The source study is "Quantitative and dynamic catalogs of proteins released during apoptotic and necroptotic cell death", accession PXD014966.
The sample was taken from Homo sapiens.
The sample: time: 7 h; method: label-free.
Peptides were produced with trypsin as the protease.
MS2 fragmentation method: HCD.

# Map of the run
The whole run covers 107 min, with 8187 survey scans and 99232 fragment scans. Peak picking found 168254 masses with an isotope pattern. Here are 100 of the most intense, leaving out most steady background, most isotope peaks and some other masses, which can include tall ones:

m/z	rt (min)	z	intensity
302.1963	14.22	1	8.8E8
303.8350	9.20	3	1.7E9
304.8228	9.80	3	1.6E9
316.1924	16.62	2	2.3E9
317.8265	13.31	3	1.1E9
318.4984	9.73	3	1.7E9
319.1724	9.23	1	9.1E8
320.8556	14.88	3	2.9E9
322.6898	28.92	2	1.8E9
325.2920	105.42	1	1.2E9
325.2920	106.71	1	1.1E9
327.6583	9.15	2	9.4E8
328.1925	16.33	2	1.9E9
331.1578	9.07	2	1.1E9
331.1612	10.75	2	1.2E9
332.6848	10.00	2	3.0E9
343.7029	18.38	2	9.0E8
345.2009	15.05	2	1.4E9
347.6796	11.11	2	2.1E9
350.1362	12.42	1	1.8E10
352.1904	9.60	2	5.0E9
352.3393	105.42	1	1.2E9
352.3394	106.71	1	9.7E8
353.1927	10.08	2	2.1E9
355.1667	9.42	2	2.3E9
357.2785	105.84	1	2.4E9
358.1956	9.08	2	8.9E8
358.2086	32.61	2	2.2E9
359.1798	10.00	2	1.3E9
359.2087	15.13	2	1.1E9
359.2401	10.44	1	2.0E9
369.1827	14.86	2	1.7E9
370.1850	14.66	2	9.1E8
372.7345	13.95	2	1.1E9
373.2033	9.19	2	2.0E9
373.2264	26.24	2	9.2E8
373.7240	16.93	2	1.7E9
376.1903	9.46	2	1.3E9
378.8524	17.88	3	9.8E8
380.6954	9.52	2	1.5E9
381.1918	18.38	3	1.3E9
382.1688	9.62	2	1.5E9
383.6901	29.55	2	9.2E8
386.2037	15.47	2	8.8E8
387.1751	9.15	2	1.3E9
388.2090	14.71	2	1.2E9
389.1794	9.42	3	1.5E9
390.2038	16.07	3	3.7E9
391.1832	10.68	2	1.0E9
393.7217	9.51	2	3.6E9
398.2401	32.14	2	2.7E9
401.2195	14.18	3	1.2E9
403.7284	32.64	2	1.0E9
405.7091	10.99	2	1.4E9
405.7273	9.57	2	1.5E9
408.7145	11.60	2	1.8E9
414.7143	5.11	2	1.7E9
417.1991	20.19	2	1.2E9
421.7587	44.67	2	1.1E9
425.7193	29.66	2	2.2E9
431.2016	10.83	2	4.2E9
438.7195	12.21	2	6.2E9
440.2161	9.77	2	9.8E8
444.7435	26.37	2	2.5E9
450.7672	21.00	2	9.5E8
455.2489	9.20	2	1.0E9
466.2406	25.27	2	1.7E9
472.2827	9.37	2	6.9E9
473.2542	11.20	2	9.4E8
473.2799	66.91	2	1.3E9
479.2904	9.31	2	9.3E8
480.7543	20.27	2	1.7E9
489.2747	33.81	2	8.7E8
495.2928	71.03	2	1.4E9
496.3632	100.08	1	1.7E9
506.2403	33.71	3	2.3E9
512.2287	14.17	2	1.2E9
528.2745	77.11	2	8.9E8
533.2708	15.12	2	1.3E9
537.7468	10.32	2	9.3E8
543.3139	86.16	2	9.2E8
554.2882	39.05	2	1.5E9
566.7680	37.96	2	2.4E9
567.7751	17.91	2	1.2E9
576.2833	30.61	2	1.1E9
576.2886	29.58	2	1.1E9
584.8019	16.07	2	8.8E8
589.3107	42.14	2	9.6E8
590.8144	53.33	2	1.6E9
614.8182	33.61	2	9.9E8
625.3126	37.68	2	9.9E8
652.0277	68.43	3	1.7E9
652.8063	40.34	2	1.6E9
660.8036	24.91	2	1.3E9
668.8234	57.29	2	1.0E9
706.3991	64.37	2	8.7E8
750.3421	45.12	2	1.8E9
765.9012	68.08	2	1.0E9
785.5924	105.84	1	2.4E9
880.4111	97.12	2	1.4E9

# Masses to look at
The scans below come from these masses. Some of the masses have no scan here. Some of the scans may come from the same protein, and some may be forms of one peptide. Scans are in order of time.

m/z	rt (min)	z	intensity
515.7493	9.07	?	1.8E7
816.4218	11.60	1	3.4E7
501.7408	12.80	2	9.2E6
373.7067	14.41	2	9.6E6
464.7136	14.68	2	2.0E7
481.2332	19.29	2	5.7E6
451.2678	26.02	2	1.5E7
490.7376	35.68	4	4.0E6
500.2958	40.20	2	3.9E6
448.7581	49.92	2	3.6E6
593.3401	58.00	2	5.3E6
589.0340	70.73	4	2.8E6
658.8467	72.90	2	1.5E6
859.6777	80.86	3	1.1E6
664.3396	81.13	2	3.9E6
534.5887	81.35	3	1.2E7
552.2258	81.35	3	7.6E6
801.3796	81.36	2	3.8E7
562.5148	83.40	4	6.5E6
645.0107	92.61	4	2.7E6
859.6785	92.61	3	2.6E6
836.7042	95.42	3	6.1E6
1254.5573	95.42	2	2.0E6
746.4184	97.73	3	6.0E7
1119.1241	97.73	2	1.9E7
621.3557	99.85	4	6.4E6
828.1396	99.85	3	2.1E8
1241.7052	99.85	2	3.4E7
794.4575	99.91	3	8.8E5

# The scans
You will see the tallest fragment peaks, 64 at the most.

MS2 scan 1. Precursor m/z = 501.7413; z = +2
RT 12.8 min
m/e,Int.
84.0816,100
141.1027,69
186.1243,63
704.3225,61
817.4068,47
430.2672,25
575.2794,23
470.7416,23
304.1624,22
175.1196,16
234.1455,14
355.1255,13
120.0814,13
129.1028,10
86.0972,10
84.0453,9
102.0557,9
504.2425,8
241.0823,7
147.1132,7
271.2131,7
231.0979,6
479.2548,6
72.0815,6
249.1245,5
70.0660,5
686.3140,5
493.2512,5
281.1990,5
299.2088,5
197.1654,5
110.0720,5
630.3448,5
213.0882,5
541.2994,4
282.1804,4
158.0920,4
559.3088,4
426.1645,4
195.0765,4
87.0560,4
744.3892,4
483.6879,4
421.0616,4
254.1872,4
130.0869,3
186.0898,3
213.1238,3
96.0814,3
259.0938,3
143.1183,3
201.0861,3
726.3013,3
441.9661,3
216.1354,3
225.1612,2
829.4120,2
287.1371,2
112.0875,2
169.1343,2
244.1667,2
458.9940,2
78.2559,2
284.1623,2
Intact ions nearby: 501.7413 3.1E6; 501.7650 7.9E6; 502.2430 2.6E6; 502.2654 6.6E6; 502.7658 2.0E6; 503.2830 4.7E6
Candidates:
1) EENAEPVSK - near certain, 99%
Protein: FAS-associated factor 1 (FAF1, Q9UNN5)
Annotation:
147.1132,y1
234.1455,y2
430.2672,y4
559.3088,y5
630.3448,y6
744.3892,y7
259.0938,b2
129.1028,y1-H2O
130.0869,y1-NH3
216.1354,y2-H2O
541.2994,y5-H2O
241.0823,b2-H2O
355.1255,b3-H2O
426.1645,b4-H2O
102.0557,a1
231.0979,a2
70.0660,imm. P
72.0815,imm. V
84.0453,imm. E-H2O
84.0816,imm. K-NH3
87.0560,imm. N

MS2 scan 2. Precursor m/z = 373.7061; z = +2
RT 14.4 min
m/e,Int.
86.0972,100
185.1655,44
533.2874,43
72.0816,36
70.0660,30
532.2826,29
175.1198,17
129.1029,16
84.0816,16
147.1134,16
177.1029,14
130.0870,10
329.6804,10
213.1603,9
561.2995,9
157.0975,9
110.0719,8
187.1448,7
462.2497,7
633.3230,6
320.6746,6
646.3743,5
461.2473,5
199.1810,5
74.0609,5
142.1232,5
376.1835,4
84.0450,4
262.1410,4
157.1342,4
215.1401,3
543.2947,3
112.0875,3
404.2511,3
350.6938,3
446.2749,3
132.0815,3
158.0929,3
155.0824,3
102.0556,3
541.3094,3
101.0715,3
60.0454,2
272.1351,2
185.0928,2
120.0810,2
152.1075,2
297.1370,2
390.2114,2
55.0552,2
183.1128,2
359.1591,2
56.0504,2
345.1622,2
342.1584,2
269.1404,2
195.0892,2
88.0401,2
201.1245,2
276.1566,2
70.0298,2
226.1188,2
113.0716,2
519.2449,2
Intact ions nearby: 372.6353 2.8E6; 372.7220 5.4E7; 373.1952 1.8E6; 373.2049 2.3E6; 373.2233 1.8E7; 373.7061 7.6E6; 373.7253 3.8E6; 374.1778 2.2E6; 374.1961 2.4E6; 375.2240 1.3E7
Candidates:
1) LTGVNDK - near certain, 98%
Protein: Golgi SNAP receptor complex member 1 (GOSR1, O95249)
Annotation:
147.1134,y1
262.1410,y2
376.1835,y3
633.3230,y6
215.1401,b2
129.1029,y1-H2O
130.0870,y1-NH3
359.1591,y3-NH3
187.1448,a2
72.0816,imm. V
74.0609,imm. T
84.0816,imm. K-NH3
86.0972,imm. L/I
88.0401,imm. D

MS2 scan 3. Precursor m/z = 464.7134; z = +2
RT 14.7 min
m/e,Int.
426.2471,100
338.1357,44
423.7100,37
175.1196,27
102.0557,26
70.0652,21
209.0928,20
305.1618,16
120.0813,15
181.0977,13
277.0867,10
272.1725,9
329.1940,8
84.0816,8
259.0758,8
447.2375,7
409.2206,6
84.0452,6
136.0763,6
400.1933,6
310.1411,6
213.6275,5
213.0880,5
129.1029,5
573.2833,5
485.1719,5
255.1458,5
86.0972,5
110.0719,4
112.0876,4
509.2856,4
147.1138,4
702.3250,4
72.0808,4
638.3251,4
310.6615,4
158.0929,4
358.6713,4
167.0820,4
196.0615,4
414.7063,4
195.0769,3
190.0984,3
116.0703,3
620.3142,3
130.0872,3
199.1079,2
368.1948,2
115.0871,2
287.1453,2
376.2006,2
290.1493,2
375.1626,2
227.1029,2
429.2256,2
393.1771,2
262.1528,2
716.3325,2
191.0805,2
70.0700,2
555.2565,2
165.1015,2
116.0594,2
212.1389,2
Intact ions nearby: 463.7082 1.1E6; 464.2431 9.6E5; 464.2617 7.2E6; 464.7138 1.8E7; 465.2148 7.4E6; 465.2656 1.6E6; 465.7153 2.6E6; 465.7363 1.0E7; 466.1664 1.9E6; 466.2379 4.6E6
Candidates:
1) EPEM(+15.99)PGPR - near certain, 99%
Protein: Protein DEK (DEK, P35659)
Annotation:
175.1196,y1
272.1725,y2
329.1940,y3
426.2471,y4
213.6275,y4 2+
573.2833,y5
287.1453,y5 2+
702.3250,y6
400.1933,y7 2+
227.1029,b2
158.0929,y1-NH3
255.1458,y2-NH3
409.2206,y4-NH3
509.2856,y5-CH4SO
638.3251,y6-CH4SO
368.1948,y7-CH4SO 2+
209.0928,b2-H2O
338.1357,b3-H2O
485.1719,b4-H2O
102.0557,a1
199.1079,a2
259.0758,internal EM(+15.99)-H2O
277.0867,internal EM(+15.99)
70.0652,imm. P
84.0452,imm. E-H2O
112.0876,imm. R-NH3

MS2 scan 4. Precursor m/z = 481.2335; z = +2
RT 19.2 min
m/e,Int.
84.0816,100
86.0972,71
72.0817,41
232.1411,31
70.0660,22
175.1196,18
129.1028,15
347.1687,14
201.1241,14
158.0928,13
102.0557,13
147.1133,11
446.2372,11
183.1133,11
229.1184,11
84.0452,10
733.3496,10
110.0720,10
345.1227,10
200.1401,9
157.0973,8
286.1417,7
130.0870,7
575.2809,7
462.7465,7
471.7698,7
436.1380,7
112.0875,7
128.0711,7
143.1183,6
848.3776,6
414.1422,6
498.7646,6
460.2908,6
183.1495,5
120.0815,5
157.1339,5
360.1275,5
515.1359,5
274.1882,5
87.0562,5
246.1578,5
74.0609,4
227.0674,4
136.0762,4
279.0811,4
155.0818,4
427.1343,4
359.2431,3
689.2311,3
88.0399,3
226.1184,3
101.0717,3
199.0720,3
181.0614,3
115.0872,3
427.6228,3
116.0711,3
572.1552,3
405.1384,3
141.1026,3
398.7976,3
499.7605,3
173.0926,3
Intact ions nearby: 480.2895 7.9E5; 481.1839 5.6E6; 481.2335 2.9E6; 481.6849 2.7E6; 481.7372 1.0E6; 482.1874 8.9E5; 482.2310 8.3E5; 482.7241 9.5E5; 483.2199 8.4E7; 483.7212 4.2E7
Candidates:
1) LDGTEVN(+0.98)GR - near certain, 99%
Protein: Serine/arginine-rich splicing factor 4 (SRSF4, Q08170)
Annotation:
175.1196,y1
232.1411,y2
347.1687,y3
446.2372,y4
575.2809,y5
733.3496,y7
848.3776,y8
229.1184,b2
286.1417,b3
158.0928,y1-NH3
201.1241,a2
72.0817,imm. V
74.0609,imm. T
84.0452,imm. E-H2O
86.0972,imm. L/I
88.0399,imm. D
102.0557,imm. E
112.0875,imm. R-NH3

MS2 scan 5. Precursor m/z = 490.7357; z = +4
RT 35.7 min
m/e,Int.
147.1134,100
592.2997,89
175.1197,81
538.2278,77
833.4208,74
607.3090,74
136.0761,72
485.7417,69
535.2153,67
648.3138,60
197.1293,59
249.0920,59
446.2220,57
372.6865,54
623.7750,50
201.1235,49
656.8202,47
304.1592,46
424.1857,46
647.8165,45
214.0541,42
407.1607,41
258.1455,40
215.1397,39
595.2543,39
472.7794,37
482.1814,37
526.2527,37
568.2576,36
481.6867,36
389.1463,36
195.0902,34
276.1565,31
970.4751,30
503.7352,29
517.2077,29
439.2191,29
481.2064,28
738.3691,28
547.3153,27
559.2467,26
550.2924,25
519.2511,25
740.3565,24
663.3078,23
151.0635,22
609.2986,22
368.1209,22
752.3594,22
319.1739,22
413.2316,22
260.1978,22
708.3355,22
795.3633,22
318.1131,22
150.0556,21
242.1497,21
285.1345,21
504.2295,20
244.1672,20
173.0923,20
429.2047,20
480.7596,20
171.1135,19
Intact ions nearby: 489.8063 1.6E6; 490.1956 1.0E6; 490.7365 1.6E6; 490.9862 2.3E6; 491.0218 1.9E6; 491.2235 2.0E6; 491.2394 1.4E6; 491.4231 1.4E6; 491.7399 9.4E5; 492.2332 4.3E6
Candidates:
1) TM(+15.99)SAQIEGGVHGLHSYEK - near certain, 99%
Protein: Inosine-5'-monophosphate dehydrogenase 1 (IMPDH1, P20839)
Annotation:
147.1134,y1
276.1565,y2
439.2191,y3
526.2527,y4
663.3078,y5
833.4208,y7
970.4751,y8
485.7417,y8 2+
592.2997,y11 2+
656.8202,y12 2+
249.0920,b2
407.1607,b4
535.2153,b5
648.3138,b6
258.1455,y2-H2O
647.8165,y12-H2O 2+
318.1131,b3-H2O
389.1463,b4-H2O
517.2077,b5-H2O
752.3594,b15-H2O 2+
171.1135,internal GL
195.0902,internal HG
242.1497,internal QI
136.0761,imm. Y

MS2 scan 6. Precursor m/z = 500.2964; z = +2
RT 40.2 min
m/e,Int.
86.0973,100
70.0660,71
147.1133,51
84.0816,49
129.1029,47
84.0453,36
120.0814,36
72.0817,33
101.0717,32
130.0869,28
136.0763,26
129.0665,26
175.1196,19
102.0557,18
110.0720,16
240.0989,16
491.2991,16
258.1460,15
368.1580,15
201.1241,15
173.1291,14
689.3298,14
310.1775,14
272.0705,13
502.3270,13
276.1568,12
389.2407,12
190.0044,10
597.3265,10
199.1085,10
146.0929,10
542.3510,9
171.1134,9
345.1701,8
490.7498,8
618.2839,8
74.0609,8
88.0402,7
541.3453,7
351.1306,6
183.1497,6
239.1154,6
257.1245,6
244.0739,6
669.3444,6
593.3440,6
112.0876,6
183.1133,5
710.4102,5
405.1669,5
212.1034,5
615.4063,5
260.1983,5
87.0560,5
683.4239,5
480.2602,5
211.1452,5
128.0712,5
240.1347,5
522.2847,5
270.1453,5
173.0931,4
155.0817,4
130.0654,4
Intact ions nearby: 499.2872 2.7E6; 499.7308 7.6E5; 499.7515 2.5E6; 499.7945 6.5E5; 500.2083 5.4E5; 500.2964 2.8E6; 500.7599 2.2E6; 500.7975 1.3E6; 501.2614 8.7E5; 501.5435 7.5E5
Candidates:
1) QQQILLEK - near certain, 99%
Protein: Kanadaptin (SLC4A1AP, Q9BWU0)
Annotation:
147.1133,y1
276.1568,y2
389.2407,y3
502.3270,y4
615.4063,y5
257.1245,b2
129.1029,y1-H2O
130.0869,y1-NH3
258.1460,y2-H2O
239.1154,b2-H2O
240.0989,b2-NH3
368.1580,b3-NH3
480.2602,b4-H2O
593.3440,b5-H2O
101.0717,a1
491.2991,parent-H2O 2+
84.0453,imm. E-H2O
84.0816,imm. K-NH3
86.0973,imm. L/I
102.0557,imm. E

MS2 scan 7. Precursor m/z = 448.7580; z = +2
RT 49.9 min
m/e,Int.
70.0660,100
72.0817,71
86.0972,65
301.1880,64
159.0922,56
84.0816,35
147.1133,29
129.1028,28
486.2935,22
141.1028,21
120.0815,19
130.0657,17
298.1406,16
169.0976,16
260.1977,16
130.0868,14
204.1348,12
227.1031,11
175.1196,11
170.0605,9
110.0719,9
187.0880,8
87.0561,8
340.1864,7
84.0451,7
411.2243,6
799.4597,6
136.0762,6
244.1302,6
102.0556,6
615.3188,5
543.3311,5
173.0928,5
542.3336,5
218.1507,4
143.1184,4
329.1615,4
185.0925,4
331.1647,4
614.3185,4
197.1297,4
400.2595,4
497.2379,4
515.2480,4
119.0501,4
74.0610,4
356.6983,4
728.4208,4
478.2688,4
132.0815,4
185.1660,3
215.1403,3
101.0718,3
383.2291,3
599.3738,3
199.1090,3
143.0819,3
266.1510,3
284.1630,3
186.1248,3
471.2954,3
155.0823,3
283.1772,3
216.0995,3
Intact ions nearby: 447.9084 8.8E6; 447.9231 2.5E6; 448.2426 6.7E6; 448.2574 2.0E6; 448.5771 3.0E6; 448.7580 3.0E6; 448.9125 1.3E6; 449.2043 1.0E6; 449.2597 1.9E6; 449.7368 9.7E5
Candidates:
1) PAEIPELK - near certain, 99%
Protein: Kanadaptin (SLC4A1AP, Q9BWU0)
Annotation:
147.1133,y1
260.1977,y2
486.2935,y4
599.3738,y5
728.4208,y6
799.4597,y7
169.0976,b2
298.1406,b3
411.2243,b4
129.1028,y1-H2O
130.0868,y1-NH3
141.1028,a2
383.2291,a4
340.1864,internal EIP
70.0660,imm. P
84.0451,imm. E-H2O
84.0816,imm. K-NH3
86.0972,imm. L/I
102.0556,imm. E

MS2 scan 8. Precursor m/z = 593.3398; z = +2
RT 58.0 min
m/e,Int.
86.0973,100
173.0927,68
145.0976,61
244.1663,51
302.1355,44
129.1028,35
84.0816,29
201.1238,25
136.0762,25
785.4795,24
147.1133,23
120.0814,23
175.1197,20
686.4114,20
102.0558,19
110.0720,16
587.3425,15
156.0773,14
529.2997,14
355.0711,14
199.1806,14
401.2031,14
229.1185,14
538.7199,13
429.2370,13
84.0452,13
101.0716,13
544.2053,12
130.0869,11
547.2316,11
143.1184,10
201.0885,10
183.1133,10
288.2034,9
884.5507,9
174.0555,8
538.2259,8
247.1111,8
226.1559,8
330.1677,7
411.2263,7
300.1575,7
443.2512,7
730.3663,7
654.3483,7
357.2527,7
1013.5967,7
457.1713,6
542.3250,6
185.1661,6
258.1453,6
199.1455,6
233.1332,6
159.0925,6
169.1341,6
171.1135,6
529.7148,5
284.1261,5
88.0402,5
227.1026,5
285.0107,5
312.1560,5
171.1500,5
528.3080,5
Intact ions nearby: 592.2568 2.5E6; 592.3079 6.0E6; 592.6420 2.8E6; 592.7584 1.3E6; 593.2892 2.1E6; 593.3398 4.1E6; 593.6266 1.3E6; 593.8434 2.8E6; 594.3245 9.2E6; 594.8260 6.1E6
Candidates:
1) TAEVVVTEIPK - near certain, 99%
Protein: 60 kDa heat shock protein, mitochondrial (HSPD1, P10809)
Annotation:
147.1133,y1
244.1663,y2
357.2527,y3
587.3425,y5
686.4114,y6
785.4795,y7
884.5507,y8
1013.5967,y9
173.0927,b2
302.1355,b3
401.2031,b4
129.1028,y1-H2O
130.0869,y1-NH3
226.1559,y2-H2O
284.1261,b3-H2O
145.0976,a2
171.1500,internal VV-CO
183.1133,internal VT-H2O
199.1455,internal VV
201.0885,internal AE
201.1238,internal VT
229.1185,internal EV
300.1575,internal AEV
312.1560,internal VTE-H2O
330.1677,internal VTE
429.2370,internal VVTE
443.2512,internal VTEI
84.0452,imm. E-H2O
84.0816,imm. K-NH3
86.0973,imm. L/I
102.0558,imm. E

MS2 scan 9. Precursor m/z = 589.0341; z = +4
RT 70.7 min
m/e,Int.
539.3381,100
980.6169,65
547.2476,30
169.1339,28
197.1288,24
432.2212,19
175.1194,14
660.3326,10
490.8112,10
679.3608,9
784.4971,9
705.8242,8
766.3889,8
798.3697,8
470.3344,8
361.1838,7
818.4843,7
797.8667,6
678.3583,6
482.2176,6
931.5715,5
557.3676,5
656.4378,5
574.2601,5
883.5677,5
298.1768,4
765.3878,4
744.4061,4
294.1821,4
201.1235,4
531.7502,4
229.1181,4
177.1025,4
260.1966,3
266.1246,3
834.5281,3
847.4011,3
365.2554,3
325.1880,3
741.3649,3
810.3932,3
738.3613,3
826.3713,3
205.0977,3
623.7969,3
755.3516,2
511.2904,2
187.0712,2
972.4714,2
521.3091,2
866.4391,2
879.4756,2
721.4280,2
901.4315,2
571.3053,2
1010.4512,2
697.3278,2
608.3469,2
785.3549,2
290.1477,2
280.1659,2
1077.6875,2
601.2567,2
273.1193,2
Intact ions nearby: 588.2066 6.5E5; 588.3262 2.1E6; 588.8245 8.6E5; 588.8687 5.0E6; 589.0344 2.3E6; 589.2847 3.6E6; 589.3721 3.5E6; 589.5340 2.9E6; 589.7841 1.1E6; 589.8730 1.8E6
Candidates:
1) SPHQGFMPGAHVFSGGVLDAADR - near certain, 99%
Protein: Acyl-coenzyme A diphosphatase NUDT19 (NUDT19, A8MXV4)
Annotation:
175.1194,y1
290.1477,y2
361.1838,y3
432.2212,y4
547.2476,y5
660.3326,y6
1010.4512,b10
574.2601,b11 2+
623.7969,b12 2+
697.3278,b13 2+
797.8667,b16 2+
847.4011,b17 2+
273.1193,y2-NH3
266.1246,internal GAH
798.3697,b16 2+ M+1
Probably mixed in: VPPVQVSPLIK, charge 2, m/z 588.87; its peaks: b2 197.1288, y2 260.1966, b3 294.1821, y4 470.3344, b5 521.3091, y5 557.3676, y6 656.4378, y7 784.4971, y8 883.5677, y9 980.6169

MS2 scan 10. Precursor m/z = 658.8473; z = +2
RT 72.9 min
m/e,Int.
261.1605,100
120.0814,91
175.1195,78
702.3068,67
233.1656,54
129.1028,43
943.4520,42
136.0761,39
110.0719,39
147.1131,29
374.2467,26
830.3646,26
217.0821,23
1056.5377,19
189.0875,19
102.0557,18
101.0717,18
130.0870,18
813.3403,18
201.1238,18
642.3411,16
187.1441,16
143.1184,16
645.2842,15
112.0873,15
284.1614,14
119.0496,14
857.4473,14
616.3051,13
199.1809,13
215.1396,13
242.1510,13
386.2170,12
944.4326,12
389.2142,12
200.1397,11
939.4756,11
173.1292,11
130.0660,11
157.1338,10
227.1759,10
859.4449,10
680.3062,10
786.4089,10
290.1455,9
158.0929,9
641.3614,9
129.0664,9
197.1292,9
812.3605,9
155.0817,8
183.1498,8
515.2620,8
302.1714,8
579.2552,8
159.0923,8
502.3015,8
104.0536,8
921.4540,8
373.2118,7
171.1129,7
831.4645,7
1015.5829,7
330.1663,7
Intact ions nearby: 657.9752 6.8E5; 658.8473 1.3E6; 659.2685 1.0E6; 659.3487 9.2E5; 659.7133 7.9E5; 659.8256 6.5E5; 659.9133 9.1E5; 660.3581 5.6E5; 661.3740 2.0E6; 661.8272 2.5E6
Candidates:
1) LFILQGPEEDR - near certain, 99%
Protein: Kanadaptin (SLC4A1AP, Q9BWU0)
Annotation:
175.1195,y1
290.1455,y2
645.2842,y5
702.3068,y6
830.3646,y7
943.4520,y8
1056.5377,y9
261.1605,b2
374.2467,b3
158.0929,y1-NH3
812.3605,y7-H2O
813.3403,y7-NH3
233.1656,a2
155.0817,internal GP
199.1809,internal IL-CO
227.1759,internal IL
242.1510,internal LQ
101.0717,imm. Q
102.0557,imm. E
112.0873,imm. R-NH3
120.0814,imm. F
Probably mixed in: TSIAIDTIINQK, charge 2, m/z 658.88; its peaks: y1 147.1131, b2 189.0875, b3 302.1714, b4 373.2118, y3 389.2142, y4 502.3015, y7 831.4645, y9 1015.5829

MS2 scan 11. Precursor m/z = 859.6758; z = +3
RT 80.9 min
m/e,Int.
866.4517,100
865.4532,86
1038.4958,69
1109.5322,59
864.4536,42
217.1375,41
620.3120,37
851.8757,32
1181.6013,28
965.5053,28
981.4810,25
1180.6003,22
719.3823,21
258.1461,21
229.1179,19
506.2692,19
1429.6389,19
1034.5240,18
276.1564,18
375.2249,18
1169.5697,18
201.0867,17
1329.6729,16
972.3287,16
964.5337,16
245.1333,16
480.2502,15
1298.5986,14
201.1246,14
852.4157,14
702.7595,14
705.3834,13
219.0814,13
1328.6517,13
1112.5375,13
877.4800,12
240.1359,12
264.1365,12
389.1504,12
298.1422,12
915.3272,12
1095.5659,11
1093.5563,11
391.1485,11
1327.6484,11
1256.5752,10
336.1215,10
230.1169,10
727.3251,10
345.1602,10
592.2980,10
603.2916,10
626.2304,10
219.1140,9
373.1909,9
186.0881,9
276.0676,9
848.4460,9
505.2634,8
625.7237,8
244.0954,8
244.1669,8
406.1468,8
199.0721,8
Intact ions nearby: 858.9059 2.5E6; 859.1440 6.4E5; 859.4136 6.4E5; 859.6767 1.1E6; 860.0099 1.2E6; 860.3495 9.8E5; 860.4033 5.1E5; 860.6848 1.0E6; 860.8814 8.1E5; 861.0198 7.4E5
Candidates:
1) IMQSSSEVGYDAM(+15.99)AGDFVNMVEK with an iron(III) ion in place of three protons (+52.911 Da); the site is not settled - very likely, 90%
Protein: 60 kDa heat shock protein, mitochondrial (HSPD1, P10809)
Annotation:
276.1564,y2
375.2249,y3
506.2692,y4
620.3120,y5
719.3823,y6
866.4517,y7
981.4810,y8
1038.4958,y9
1109.5322,y10
1256.5752,y11
245.1333,b2
373.1909,b3
915.3272,b8
972.3287,b9
258.1461,y2-H2O
603.2916,y5-NH3
848.4460,y7-H2O
217.1375,a2
201.1246,internal VE-CO
219.0814,internal AM(+15.99)
229.1179,internal VE
244.0954,internal AGD
336.1215,internal GYD
345.1602,internal VNM

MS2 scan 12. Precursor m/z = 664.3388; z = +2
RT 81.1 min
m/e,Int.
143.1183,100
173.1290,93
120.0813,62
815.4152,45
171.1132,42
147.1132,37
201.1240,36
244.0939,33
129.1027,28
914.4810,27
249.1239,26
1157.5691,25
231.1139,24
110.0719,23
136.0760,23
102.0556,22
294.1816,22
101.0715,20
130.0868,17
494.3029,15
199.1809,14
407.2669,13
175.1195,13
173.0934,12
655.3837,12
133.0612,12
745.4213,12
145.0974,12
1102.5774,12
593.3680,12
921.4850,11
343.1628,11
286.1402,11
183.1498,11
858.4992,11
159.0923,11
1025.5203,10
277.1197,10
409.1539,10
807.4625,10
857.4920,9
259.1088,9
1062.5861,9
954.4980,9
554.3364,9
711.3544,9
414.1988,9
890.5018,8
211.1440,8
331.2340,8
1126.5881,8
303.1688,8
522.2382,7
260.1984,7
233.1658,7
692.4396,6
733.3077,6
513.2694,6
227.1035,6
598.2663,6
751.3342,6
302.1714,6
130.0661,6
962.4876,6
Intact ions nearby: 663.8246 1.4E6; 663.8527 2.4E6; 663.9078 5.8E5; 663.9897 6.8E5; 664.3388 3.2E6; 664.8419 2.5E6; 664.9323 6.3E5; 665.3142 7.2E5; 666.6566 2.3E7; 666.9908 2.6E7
Candidates:
1) AVDQVC(+57.02)TFLFK - near certain, 99%
Protein: E3 ubiquitin-protein ligase RNF113A (RNF113A, O15541)
Annotation:
147.1132,y1
294.1816,y2
407.2669,y3
554.3364,y4
655.3837,y5
815.4152,y6
914.4810,y7
1157.5691,y9
171.1132,b2
286.1402,b3
414.1988,b4
513.2694,b5
129.1027,y1-H2O
130.0868,y1-NH3
1025.5203,y8-NH3
143.1183,a2
343.1628,internal VDQ
409.1539,internal C(+57.02)TF
522.2382,internal C(+57.02)TFL
101.0715,imm. Q
120.0813,imm. F
Probably mixed in: TVTAM(+15.99)DVVYALK, charge 2, m/z 663.85; its peaks: b2 201.1240, y2 260.1984, b3 302.1714, y3 331.2340, y5 593.3680, y6 692.4396, y7 807.4625, y8 954.4980, y10 1126.5881

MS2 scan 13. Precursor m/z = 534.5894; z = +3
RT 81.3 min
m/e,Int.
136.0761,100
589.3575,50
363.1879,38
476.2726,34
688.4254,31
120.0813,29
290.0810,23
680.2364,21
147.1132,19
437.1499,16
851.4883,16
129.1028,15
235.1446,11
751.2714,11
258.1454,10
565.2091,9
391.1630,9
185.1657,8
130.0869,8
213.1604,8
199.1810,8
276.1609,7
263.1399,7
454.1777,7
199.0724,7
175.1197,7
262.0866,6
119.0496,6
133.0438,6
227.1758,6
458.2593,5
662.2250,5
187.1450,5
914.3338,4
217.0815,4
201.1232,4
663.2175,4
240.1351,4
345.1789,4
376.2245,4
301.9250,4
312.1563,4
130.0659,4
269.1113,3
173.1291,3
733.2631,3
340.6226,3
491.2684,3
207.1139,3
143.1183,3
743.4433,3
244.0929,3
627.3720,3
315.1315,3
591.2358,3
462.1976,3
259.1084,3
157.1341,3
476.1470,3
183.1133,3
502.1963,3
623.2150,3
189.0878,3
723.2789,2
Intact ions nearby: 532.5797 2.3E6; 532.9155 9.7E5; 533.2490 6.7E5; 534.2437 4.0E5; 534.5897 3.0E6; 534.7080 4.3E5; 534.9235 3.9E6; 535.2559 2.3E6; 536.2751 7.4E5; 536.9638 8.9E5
Candidates:
1) C(+57.02)EFQDAYVLLSEK - near certain, 99%
Protein: 60 kDa heat shock protein, mitochondrial (HSPD1, P10809)
Annotation:
147.1132,y1
363.1879,y3
476.2726,y4
589.3575,y5
688.4254,y6
851.4883,y7
290.0810,b2
437.1499,b3
565.2091,b4
680.2364,b5
751.2714,b6
914.3338,b7
129.1028,y1-H2O
130.0869,y1-NH3
258.1454,y2-H2O
130.0659,y2-NH3 2+
345.1789,y3-H2O
458.2593,y4-H2O
662.2250,b5-H2O
733.2631,b6-H2O
133.0438,a1
262.0866,a2
723.2789,a6
173.1291,internal LS-CO
183.1133,internal LS-H2O
185.1657,internal VL-CO
189.0878,internal SE-CO
199.0724,internal SE-H2O
199.1810,internal LL-CO
201.1232,internal LS
213.1604,internal VL
217.0815,internal SE
227.1758,internal LL
235.1446,internal YV-CO
244.0929,internal QD
263.1399,internal YV
315.1315,internal QDA
376.2245,internal YVL
391.1630,internal FQD
462.1976,internal FQDA
120.0813,imm. F
136.0761,imm. Y

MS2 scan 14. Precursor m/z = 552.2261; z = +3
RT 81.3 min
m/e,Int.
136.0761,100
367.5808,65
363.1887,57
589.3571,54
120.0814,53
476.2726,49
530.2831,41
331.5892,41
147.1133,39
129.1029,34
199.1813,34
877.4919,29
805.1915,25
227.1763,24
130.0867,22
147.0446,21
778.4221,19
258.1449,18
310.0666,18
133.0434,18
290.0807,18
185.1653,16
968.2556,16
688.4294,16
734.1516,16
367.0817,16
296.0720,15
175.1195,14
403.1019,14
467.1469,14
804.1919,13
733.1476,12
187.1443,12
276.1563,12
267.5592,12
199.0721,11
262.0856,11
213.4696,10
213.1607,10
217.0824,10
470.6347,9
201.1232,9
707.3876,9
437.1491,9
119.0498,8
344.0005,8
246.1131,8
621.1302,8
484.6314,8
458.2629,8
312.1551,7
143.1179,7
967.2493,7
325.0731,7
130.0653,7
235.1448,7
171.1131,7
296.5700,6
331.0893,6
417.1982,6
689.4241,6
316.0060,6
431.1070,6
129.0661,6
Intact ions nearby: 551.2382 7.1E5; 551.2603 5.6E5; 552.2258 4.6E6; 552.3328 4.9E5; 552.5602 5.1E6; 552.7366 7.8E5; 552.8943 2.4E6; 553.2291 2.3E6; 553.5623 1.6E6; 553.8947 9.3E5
Compared with scan 13, the neutral mass is about 52.91 Da heavier. Recurring here: scan 13's b2, b3, y1, y3, y4, y5 and y6. Moved by the same mass: that scan's b5 to 733.1476, b6 to 804.1919, b7 to 967.2493.
Candidates:
1) C(+57.02)EFQDAYVLLSEK and an iron(III) ion in place of three protons (+52.911 Da), position not fixed by the fragments - very likely, 90%
Protein: 60 kDa heat shock protein, mitochondrial (HSPD1, P10809)
Annotation:
147.1133,y1
276.1563,y2
363.1887,y3
476.2726,y4
589.3571,y5
688.4294,y6
290.0807,b2
437.1491,b3
733.1476,b5
804.1919,b6
967.2493,b7
129.1029,y1-H2O
130.0867,y1-NH3
258.1449,y2-H2O
458.2629,y4-H2O
133.0434,a1
262.0856,a2
185.1653,internal VL-CO
199.0721,internal SE-H2O
199.1813,internal LL-CO
201.1232,internal LS
213.1607,internal VL
217.0824,internal SE
227.1763,internal LL
120.0814,imm. F
136.0761,imm. Y

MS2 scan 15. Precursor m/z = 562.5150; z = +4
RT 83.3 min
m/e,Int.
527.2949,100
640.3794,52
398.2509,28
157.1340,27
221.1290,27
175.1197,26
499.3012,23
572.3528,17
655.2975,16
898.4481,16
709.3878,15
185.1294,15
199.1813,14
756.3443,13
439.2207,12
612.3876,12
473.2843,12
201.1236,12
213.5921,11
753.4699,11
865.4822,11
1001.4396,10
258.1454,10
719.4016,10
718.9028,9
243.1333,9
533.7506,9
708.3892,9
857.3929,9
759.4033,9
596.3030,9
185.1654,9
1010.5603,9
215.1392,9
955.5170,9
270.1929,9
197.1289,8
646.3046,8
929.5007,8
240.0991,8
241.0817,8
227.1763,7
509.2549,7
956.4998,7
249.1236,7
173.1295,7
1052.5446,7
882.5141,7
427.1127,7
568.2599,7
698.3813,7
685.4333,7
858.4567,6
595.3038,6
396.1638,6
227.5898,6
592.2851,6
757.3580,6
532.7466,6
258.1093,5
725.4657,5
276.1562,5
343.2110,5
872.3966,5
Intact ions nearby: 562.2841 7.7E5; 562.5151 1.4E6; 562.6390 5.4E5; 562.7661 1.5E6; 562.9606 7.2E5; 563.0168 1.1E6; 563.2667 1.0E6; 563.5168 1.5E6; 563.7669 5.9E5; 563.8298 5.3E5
Candidates: no confident match

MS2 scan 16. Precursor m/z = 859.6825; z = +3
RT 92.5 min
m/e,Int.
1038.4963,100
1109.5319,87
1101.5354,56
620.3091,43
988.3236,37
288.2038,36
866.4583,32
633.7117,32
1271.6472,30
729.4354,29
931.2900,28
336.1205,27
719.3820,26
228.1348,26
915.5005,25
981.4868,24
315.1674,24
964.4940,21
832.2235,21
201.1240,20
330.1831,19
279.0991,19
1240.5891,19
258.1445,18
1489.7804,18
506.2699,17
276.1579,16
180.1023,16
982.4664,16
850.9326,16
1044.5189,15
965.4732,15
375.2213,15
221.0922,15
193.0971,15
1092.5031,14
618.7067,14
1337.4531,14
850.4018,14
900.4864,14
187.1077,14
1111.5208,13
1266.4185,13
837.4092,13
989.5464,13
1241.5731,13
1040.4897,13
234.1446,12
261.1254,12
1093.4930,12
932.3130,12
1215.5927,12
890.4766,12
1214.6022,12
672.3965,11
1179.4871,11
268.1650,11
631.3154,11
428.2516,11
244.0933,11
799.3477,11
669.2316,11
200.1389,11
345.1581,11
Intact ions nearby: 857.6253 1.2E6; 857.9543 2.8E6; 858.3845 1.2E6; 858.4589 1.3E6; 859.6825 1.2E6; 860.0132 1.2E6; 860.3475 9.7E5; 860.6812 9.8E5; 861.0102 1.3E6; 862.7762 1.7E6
The same precursor as scan 11, but 12 min later. A modification may sit on another residue here, which would move the fragments between the two sites. Shared peaks include scan 11's y3, y4, y5, y6, y7, y8, y9 and y10.
Candidates:
1) IM(+15.99)QSSSEVGYDAMAGDFVNMVEK with an iron(III) ion in place of three protons (+52.911 Da); the site is not settled - very likely, 90%
Protein: 60 kDa heat shock protein, mitochondrial (HSPD1, P10809)
Annotation:
276.1579,y2
375.2213,y3
506.2699,y4
620.3091,y5
719.3820,y6
866.4583,y7
981.4868,y8
1038.4963,y9
1109.5319,y10
1240.5891,y11
261.1254,b2
832.2235,b7
931.2900,b8
988.3236,b9
1266.4185,b11
1337.4531,b12
258.1445,y2-H2O
1092.5031,y10-NH3
193.0971,internal GY-CO
221.0922,internal GY
244.0933,internal AGD
279.0991,internal YD
336.1205,internal GYD
345.1581,internal VNM

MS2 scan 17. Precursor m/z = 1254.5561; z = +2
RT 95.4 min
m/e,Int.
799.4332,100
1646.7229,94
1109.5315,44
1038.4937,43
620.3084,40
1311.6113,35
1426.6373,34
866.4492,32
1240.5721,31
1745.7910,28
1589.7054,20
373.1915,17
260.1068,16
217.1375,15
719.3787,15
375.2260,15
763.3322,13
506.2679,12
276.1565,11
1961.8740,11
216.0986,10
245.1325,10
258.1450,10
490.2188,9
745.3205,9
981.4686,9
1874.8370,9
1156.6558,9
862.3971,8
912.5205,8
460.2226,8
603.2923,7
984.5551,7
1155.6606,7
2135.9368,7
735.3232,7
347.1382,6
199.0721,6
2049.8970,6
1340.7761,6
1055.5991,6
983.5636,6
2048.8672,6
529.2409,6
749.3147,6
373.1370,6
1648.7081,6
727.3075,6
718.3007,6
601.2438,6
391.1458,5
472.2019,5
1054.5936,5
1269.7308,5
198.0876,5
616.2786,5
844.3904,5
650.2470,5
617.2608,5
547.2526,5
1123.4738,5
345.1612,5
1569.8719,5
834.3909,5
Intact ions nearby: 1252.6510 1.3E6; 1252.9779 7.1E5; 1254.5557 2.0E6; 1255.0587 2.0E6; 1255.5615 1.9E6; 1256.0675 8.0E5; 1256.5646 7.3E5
Against scan 11, the neutral mass is about 68.91 Da lighter. Shared peaks include scan 11's y3, y4, y5, y6, y7, y8, y9 and y10.
Candidates:
1) IMQSSSEVGYDAMAGDFVNMVEK - near certain, 99%
Protein: 60 kDa heat shock protein, mitochondrial (HSPD1, P10809)
Annotation:
276.1565,y2
375.2260,y3
506.2679,y4
620.3084,y5
719.3787,y6
866.4492,y7
981.4686,y8
1038.4937,y9
1109.5315,y10
1240.5721,y11
1311.6113,y12
1426.6373,y13
1589.7054,y14
1646.7229,y15
1745.7910,y16
1874.8370,y17
1961.8740,y18
2135.9368,y20
245.1325,b2
373.1915,b3
460.2226,b4
547.2526,b5
763.3322,b7
862.3971,b8
258.1450,y2-H2O
529.2409,b5-H2O
616.2786,b6-H2O
617.2608,b6-NH3
745.3205,b7-H2O
844.3904,b8-H2O
217.1375,a2
198.0876,internal QS-H2O
216.0986,internal QS
260.1068,internal MQ
345.1612,internal VNM
347.1382,internal MQS
391.1458,internal SSSE

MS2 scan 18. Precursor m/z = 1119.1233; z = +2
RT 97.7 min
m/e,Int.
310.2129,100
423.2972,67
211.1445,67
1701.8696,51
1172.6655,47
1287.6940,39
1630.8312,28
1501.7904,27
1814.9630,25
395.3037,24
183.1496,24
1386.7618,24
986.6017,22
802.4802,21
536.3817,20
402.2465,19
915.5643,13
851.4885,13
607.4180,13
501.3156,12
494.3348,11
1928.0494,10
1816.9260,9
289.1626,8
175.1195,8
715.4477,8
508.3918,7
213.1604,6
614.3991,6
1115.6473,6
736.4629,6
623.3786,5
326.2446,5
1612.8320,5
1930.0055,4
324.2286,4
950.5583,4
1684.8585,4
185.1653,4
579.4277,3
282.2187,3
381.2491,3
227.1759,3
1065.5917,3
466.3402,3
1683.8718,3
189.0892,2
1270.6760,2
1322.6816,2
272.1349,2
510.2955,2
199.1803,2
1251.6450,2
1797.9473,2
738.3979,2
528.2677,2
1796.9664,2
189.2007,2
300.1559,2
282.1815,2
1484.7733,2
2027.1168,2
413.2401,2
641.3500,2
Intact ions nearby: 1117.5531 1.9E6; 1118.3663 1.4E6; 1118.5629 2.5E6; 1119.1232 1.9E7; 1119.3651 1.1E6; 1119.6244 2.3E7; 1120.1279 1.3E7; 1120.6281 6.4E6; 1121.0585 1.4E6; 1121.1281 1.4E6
Candidates:
1) PLVIIAEDVDGEALSTLVLNR - near certain, 99%
Protein: 60 kDa heat shock protein, mitochondrial (HSPD1, P10809)
Annotation:
175.1195,y1
289.1626,y2
402.2465,y3
501.3156,y4
614.3991,y5
715.4477,y6
802.4802,y7
915.5643,y8
986.6017,y9
1115.6473,y10
1172.6655,y11
1287.6940,y12
1386.7618,y13
1501.7904,y14
1630.8312,y15
1701.8696,y16
1814.9630,y17
1928.0494,y18
2027.1168,y19
211.1445,b2
310.2129,b3
423.2972,b4
536.3817,b5
607.4180,b6
736.4629,b7
851.4885,b8
950.5583,b9
1065.5917,b10
1251.6450,b12
1322.6816,b13
272.1349,y2-NH3
1270.6760,y12-NH3
1484.7733,y14-NH3
1612.8320,y15-H2O
1683.8718,y16-H2O
183.1496,a2
282.2187,a3
395.3037,a4
579.4277,a6
185.1653,internal LV-CO
189.0892,internal ST
199.1803,internal II-CO
213.1604,internal LV
227.1759,internal II
326.2446,internal LVI

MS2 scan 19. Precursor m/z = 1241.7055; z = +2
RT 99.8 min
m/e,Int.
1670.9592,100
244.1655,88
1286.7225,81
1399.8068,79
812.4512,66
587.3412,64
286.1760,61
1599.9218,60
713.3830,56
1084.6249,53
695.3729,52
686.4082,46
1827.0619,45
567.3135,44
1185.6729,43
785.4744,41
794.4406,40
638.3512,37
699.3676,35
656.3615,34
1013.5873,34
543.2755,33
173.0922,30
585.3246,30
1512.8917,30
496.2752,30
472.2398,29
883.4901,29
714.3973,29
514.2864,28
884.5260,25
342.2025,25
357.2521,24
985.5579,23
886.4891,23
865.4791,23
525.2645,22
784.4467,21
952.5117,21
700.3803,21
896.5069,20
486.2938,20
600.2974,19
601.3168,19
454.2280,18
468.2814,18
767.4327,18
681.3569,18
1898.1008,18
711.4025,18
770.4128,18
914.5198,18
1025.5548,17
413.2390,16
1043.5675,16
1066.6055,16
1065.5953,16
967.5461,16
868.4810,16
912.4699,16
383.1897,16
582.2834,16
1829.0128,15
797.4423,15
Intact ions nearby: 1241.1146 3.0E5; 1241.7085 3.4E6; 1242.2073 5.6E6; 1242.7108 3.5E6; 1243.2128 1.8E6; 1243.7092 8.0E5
Against scan 8, the neutral mass is about 1296.73 Da heavier. Recurring here: that scan's b2, y2, y3, y5, y6, y7 and y9.
Candidates:
1) TALLDAAGVASLLTTAEVVVTEIPK - near certain, 98%
Protein: 60 kDa heat shock protein, mitochondrial (HSPD1, P10809)
Annotation:
244.1655,y2
357.2521,y3
486.2938,y4
587.3412,y5
686.4082,y6
785.4744,y7
1013.5873,y9
1084.6249,y10
1185.6729,y11
1286.7225,y12
1399.8068,y13
1512.8917,y14
1599.9218,y15
1670.9592,y16
1827.0619,y18
1898.1008,y19
173.0922,b2
286.1760,b3
514.2864,b5
585.3246,b6
656.3615,b7
713.3830,b8
812.4512,b9
883.4901,b10
468.2814,y4-H2O
1066.6055,y10-H2O
496.2752,b5-H2O
567.3135,b6-H2O
638.3512,b7-H2O
695.3729,b8-H2O
794.4406,b9-H2O
865.4791,b10-H2O
952.5117,b11-H2O
1065.5953,b12-H2O
342.2025,internal LLD
413.2390,internal ALLD

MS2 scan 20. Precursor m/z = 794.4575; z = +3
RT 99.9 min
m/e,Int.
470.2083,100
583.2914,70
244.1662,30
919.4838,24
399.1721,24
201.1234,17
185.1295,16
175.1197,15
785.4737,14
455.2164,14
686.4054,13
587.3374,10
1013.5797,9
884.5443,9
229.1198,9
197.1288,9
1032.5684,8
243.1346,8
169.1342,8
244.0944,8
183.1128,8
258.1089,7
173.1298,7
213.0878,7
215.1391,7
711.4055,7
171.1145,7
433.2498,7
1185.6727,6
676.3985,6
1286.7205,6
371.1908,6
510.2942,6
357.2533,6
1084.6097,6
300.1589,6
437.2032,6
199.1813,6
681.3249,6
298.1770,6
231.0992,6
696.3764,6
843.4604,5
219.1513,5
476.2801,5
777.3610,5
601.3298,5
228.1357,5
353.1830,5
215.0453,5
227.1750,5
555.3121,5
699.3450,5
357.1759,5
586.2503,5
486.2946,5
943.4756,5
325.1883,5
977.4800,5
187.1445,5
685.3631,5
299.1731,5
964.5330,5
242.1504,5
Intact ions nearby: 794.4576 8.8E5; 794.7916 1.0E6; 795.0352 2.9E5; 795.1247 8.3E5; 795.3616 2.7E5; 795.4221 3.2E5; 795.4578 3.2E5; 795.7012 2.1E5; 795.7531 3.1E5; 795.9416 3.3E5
Compared with scan 19, this peptide measures about 101.05 Da lighter. Recurring here: that scan's y4, y5, y6, y7, y9, y10, y11 and y12. Shifted by that mass: that scan's b3 to 185.1295 (b2 here), b7 to 555.3121 (b6 here), b9 to 711.4055 (b8 here).
Candidates:
1) ALLDAAGVASLLTTAEVVVTEIPK - near certain, 99%
Protein: 60 kDa heat shock protein, mitochondrial (HSPD1, P10809)
Annotation:
244.1662,y2
357.2533,y3
486.2946,y4
587.3374,y5
686.4054,y6
785.4737,y7
884.5443,y8
1013.5797,y9
1084.6097,y10
1185.6727,y11
1286.7205,y12
185.1295,b2
555.3121,b6
711.4055,b8
964.5330,b11-H2O
228.1357,internal AGV
258.1089,internal DAA
299.1731,internal AAGV
371.1908,internal LDAA

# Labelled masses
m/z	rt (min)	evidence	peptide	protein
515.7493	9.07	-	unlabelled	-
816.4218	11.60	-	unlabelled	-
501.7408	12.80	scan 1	EENAEPVSK	FAF1
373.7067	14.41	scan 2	LTGVNDK	GOSR1
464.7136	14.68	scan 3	EPEM(+15.99)PGPR	DEK
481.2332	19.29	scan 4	LDGTEVN(+0.98)GR	SRSF4
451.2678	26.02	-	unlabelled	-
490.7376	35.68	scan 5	TM(+15.99)SAQIEGGVHGLHSYEK	IMPDH1
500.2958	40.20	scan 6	QQQILLEK	SLC4A1AP
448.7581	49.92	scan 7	PAEIPELK	SLC4A1AP
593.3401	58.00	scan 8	TAEVVVTEIPK	HSPD1
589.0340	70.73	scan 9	SPHQGFMPGAHVFSGGVLDAADR	NUDT19
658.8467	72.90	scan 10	LFILQGPEEDR	SLC4A1AP
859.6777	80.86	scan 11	IMQSSSEVGYDAM(+15.99)AGDFVNMVEK + an iron(III) ion in place of three protons (+52.911 Da) (site open)	HSPD1
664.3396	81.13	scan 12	AVDQVC(+57.02)TFLFK	RNF113A
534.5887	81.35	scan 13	C(+57.02)EFQDAYVLLSEK	HSPD1
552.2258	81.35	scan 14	C(+57.02)EFQDAYVLLSEK with an iron(III) ion in place of three protons (+52.911 Da); the site is not settled	HSPD1
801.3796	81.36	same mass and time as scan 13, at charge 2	C(+57.02)EFQDAYVLLSEK	HSPD1
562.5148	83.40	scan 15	unlabelled	-
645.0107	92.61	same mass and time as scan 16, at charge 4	IM(+15.99)QSSSEVGYDAMAGDFVNMVEK with an iron(III) ion in place of three protons (+52.911 Da) (unlocalised)	HSPD1
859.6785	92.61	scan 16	IM(+15.99)QSSSEVGYDAMAGDFVNMVEK + an iron(III) ion in place of three protons (+52.911 Da) (site open)	HSPD1
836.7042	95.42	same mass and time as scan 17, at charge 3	IMQSSSEVGYDAMAGDFVNMVEK	HSPD1
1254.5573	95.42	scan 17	IMQSSSEVGYDAMAGDFVNMVEK	HSPD1
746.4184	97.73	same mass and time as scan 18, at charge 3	PLVIIAEDVDGEALSTLVLNR	HSPD1
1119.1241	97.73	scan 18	PLVIIAEDVDGEALSTLVLNR	HSPD1
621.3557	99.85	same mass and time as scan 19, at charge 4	TALLDAAGVASLLTTAEVVVTEIPK	HSPD1
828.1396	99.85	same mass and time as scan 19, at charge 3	TALLDAAGVASLLTTAEVVVTEIPK	HSPD1
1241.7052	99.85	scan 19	TALLDAAGVASLLTTAEVVVTEIPK	HSPD1
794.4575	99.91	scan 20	ALLDAAGVASLLTTAEVVVTEIPK	HSPD1

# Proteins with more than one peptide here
- Scans 6, 7 and 10: 3 peptides of Kanadaptin (SLC4A1AP, Q9BWU0). These scans cover residues 217-227, 244-251 and 526-533 of its 742 residues.
- Scans 8, 11, 13, 14, 16, 17, 18, 19 and 20: 6 peptides of 60 kDa heat shock protein, mitochondrial (HSPD1, P10809). These scans cover residues 237-249, 270-290, 494-516 and 527-551 of its 573 residues.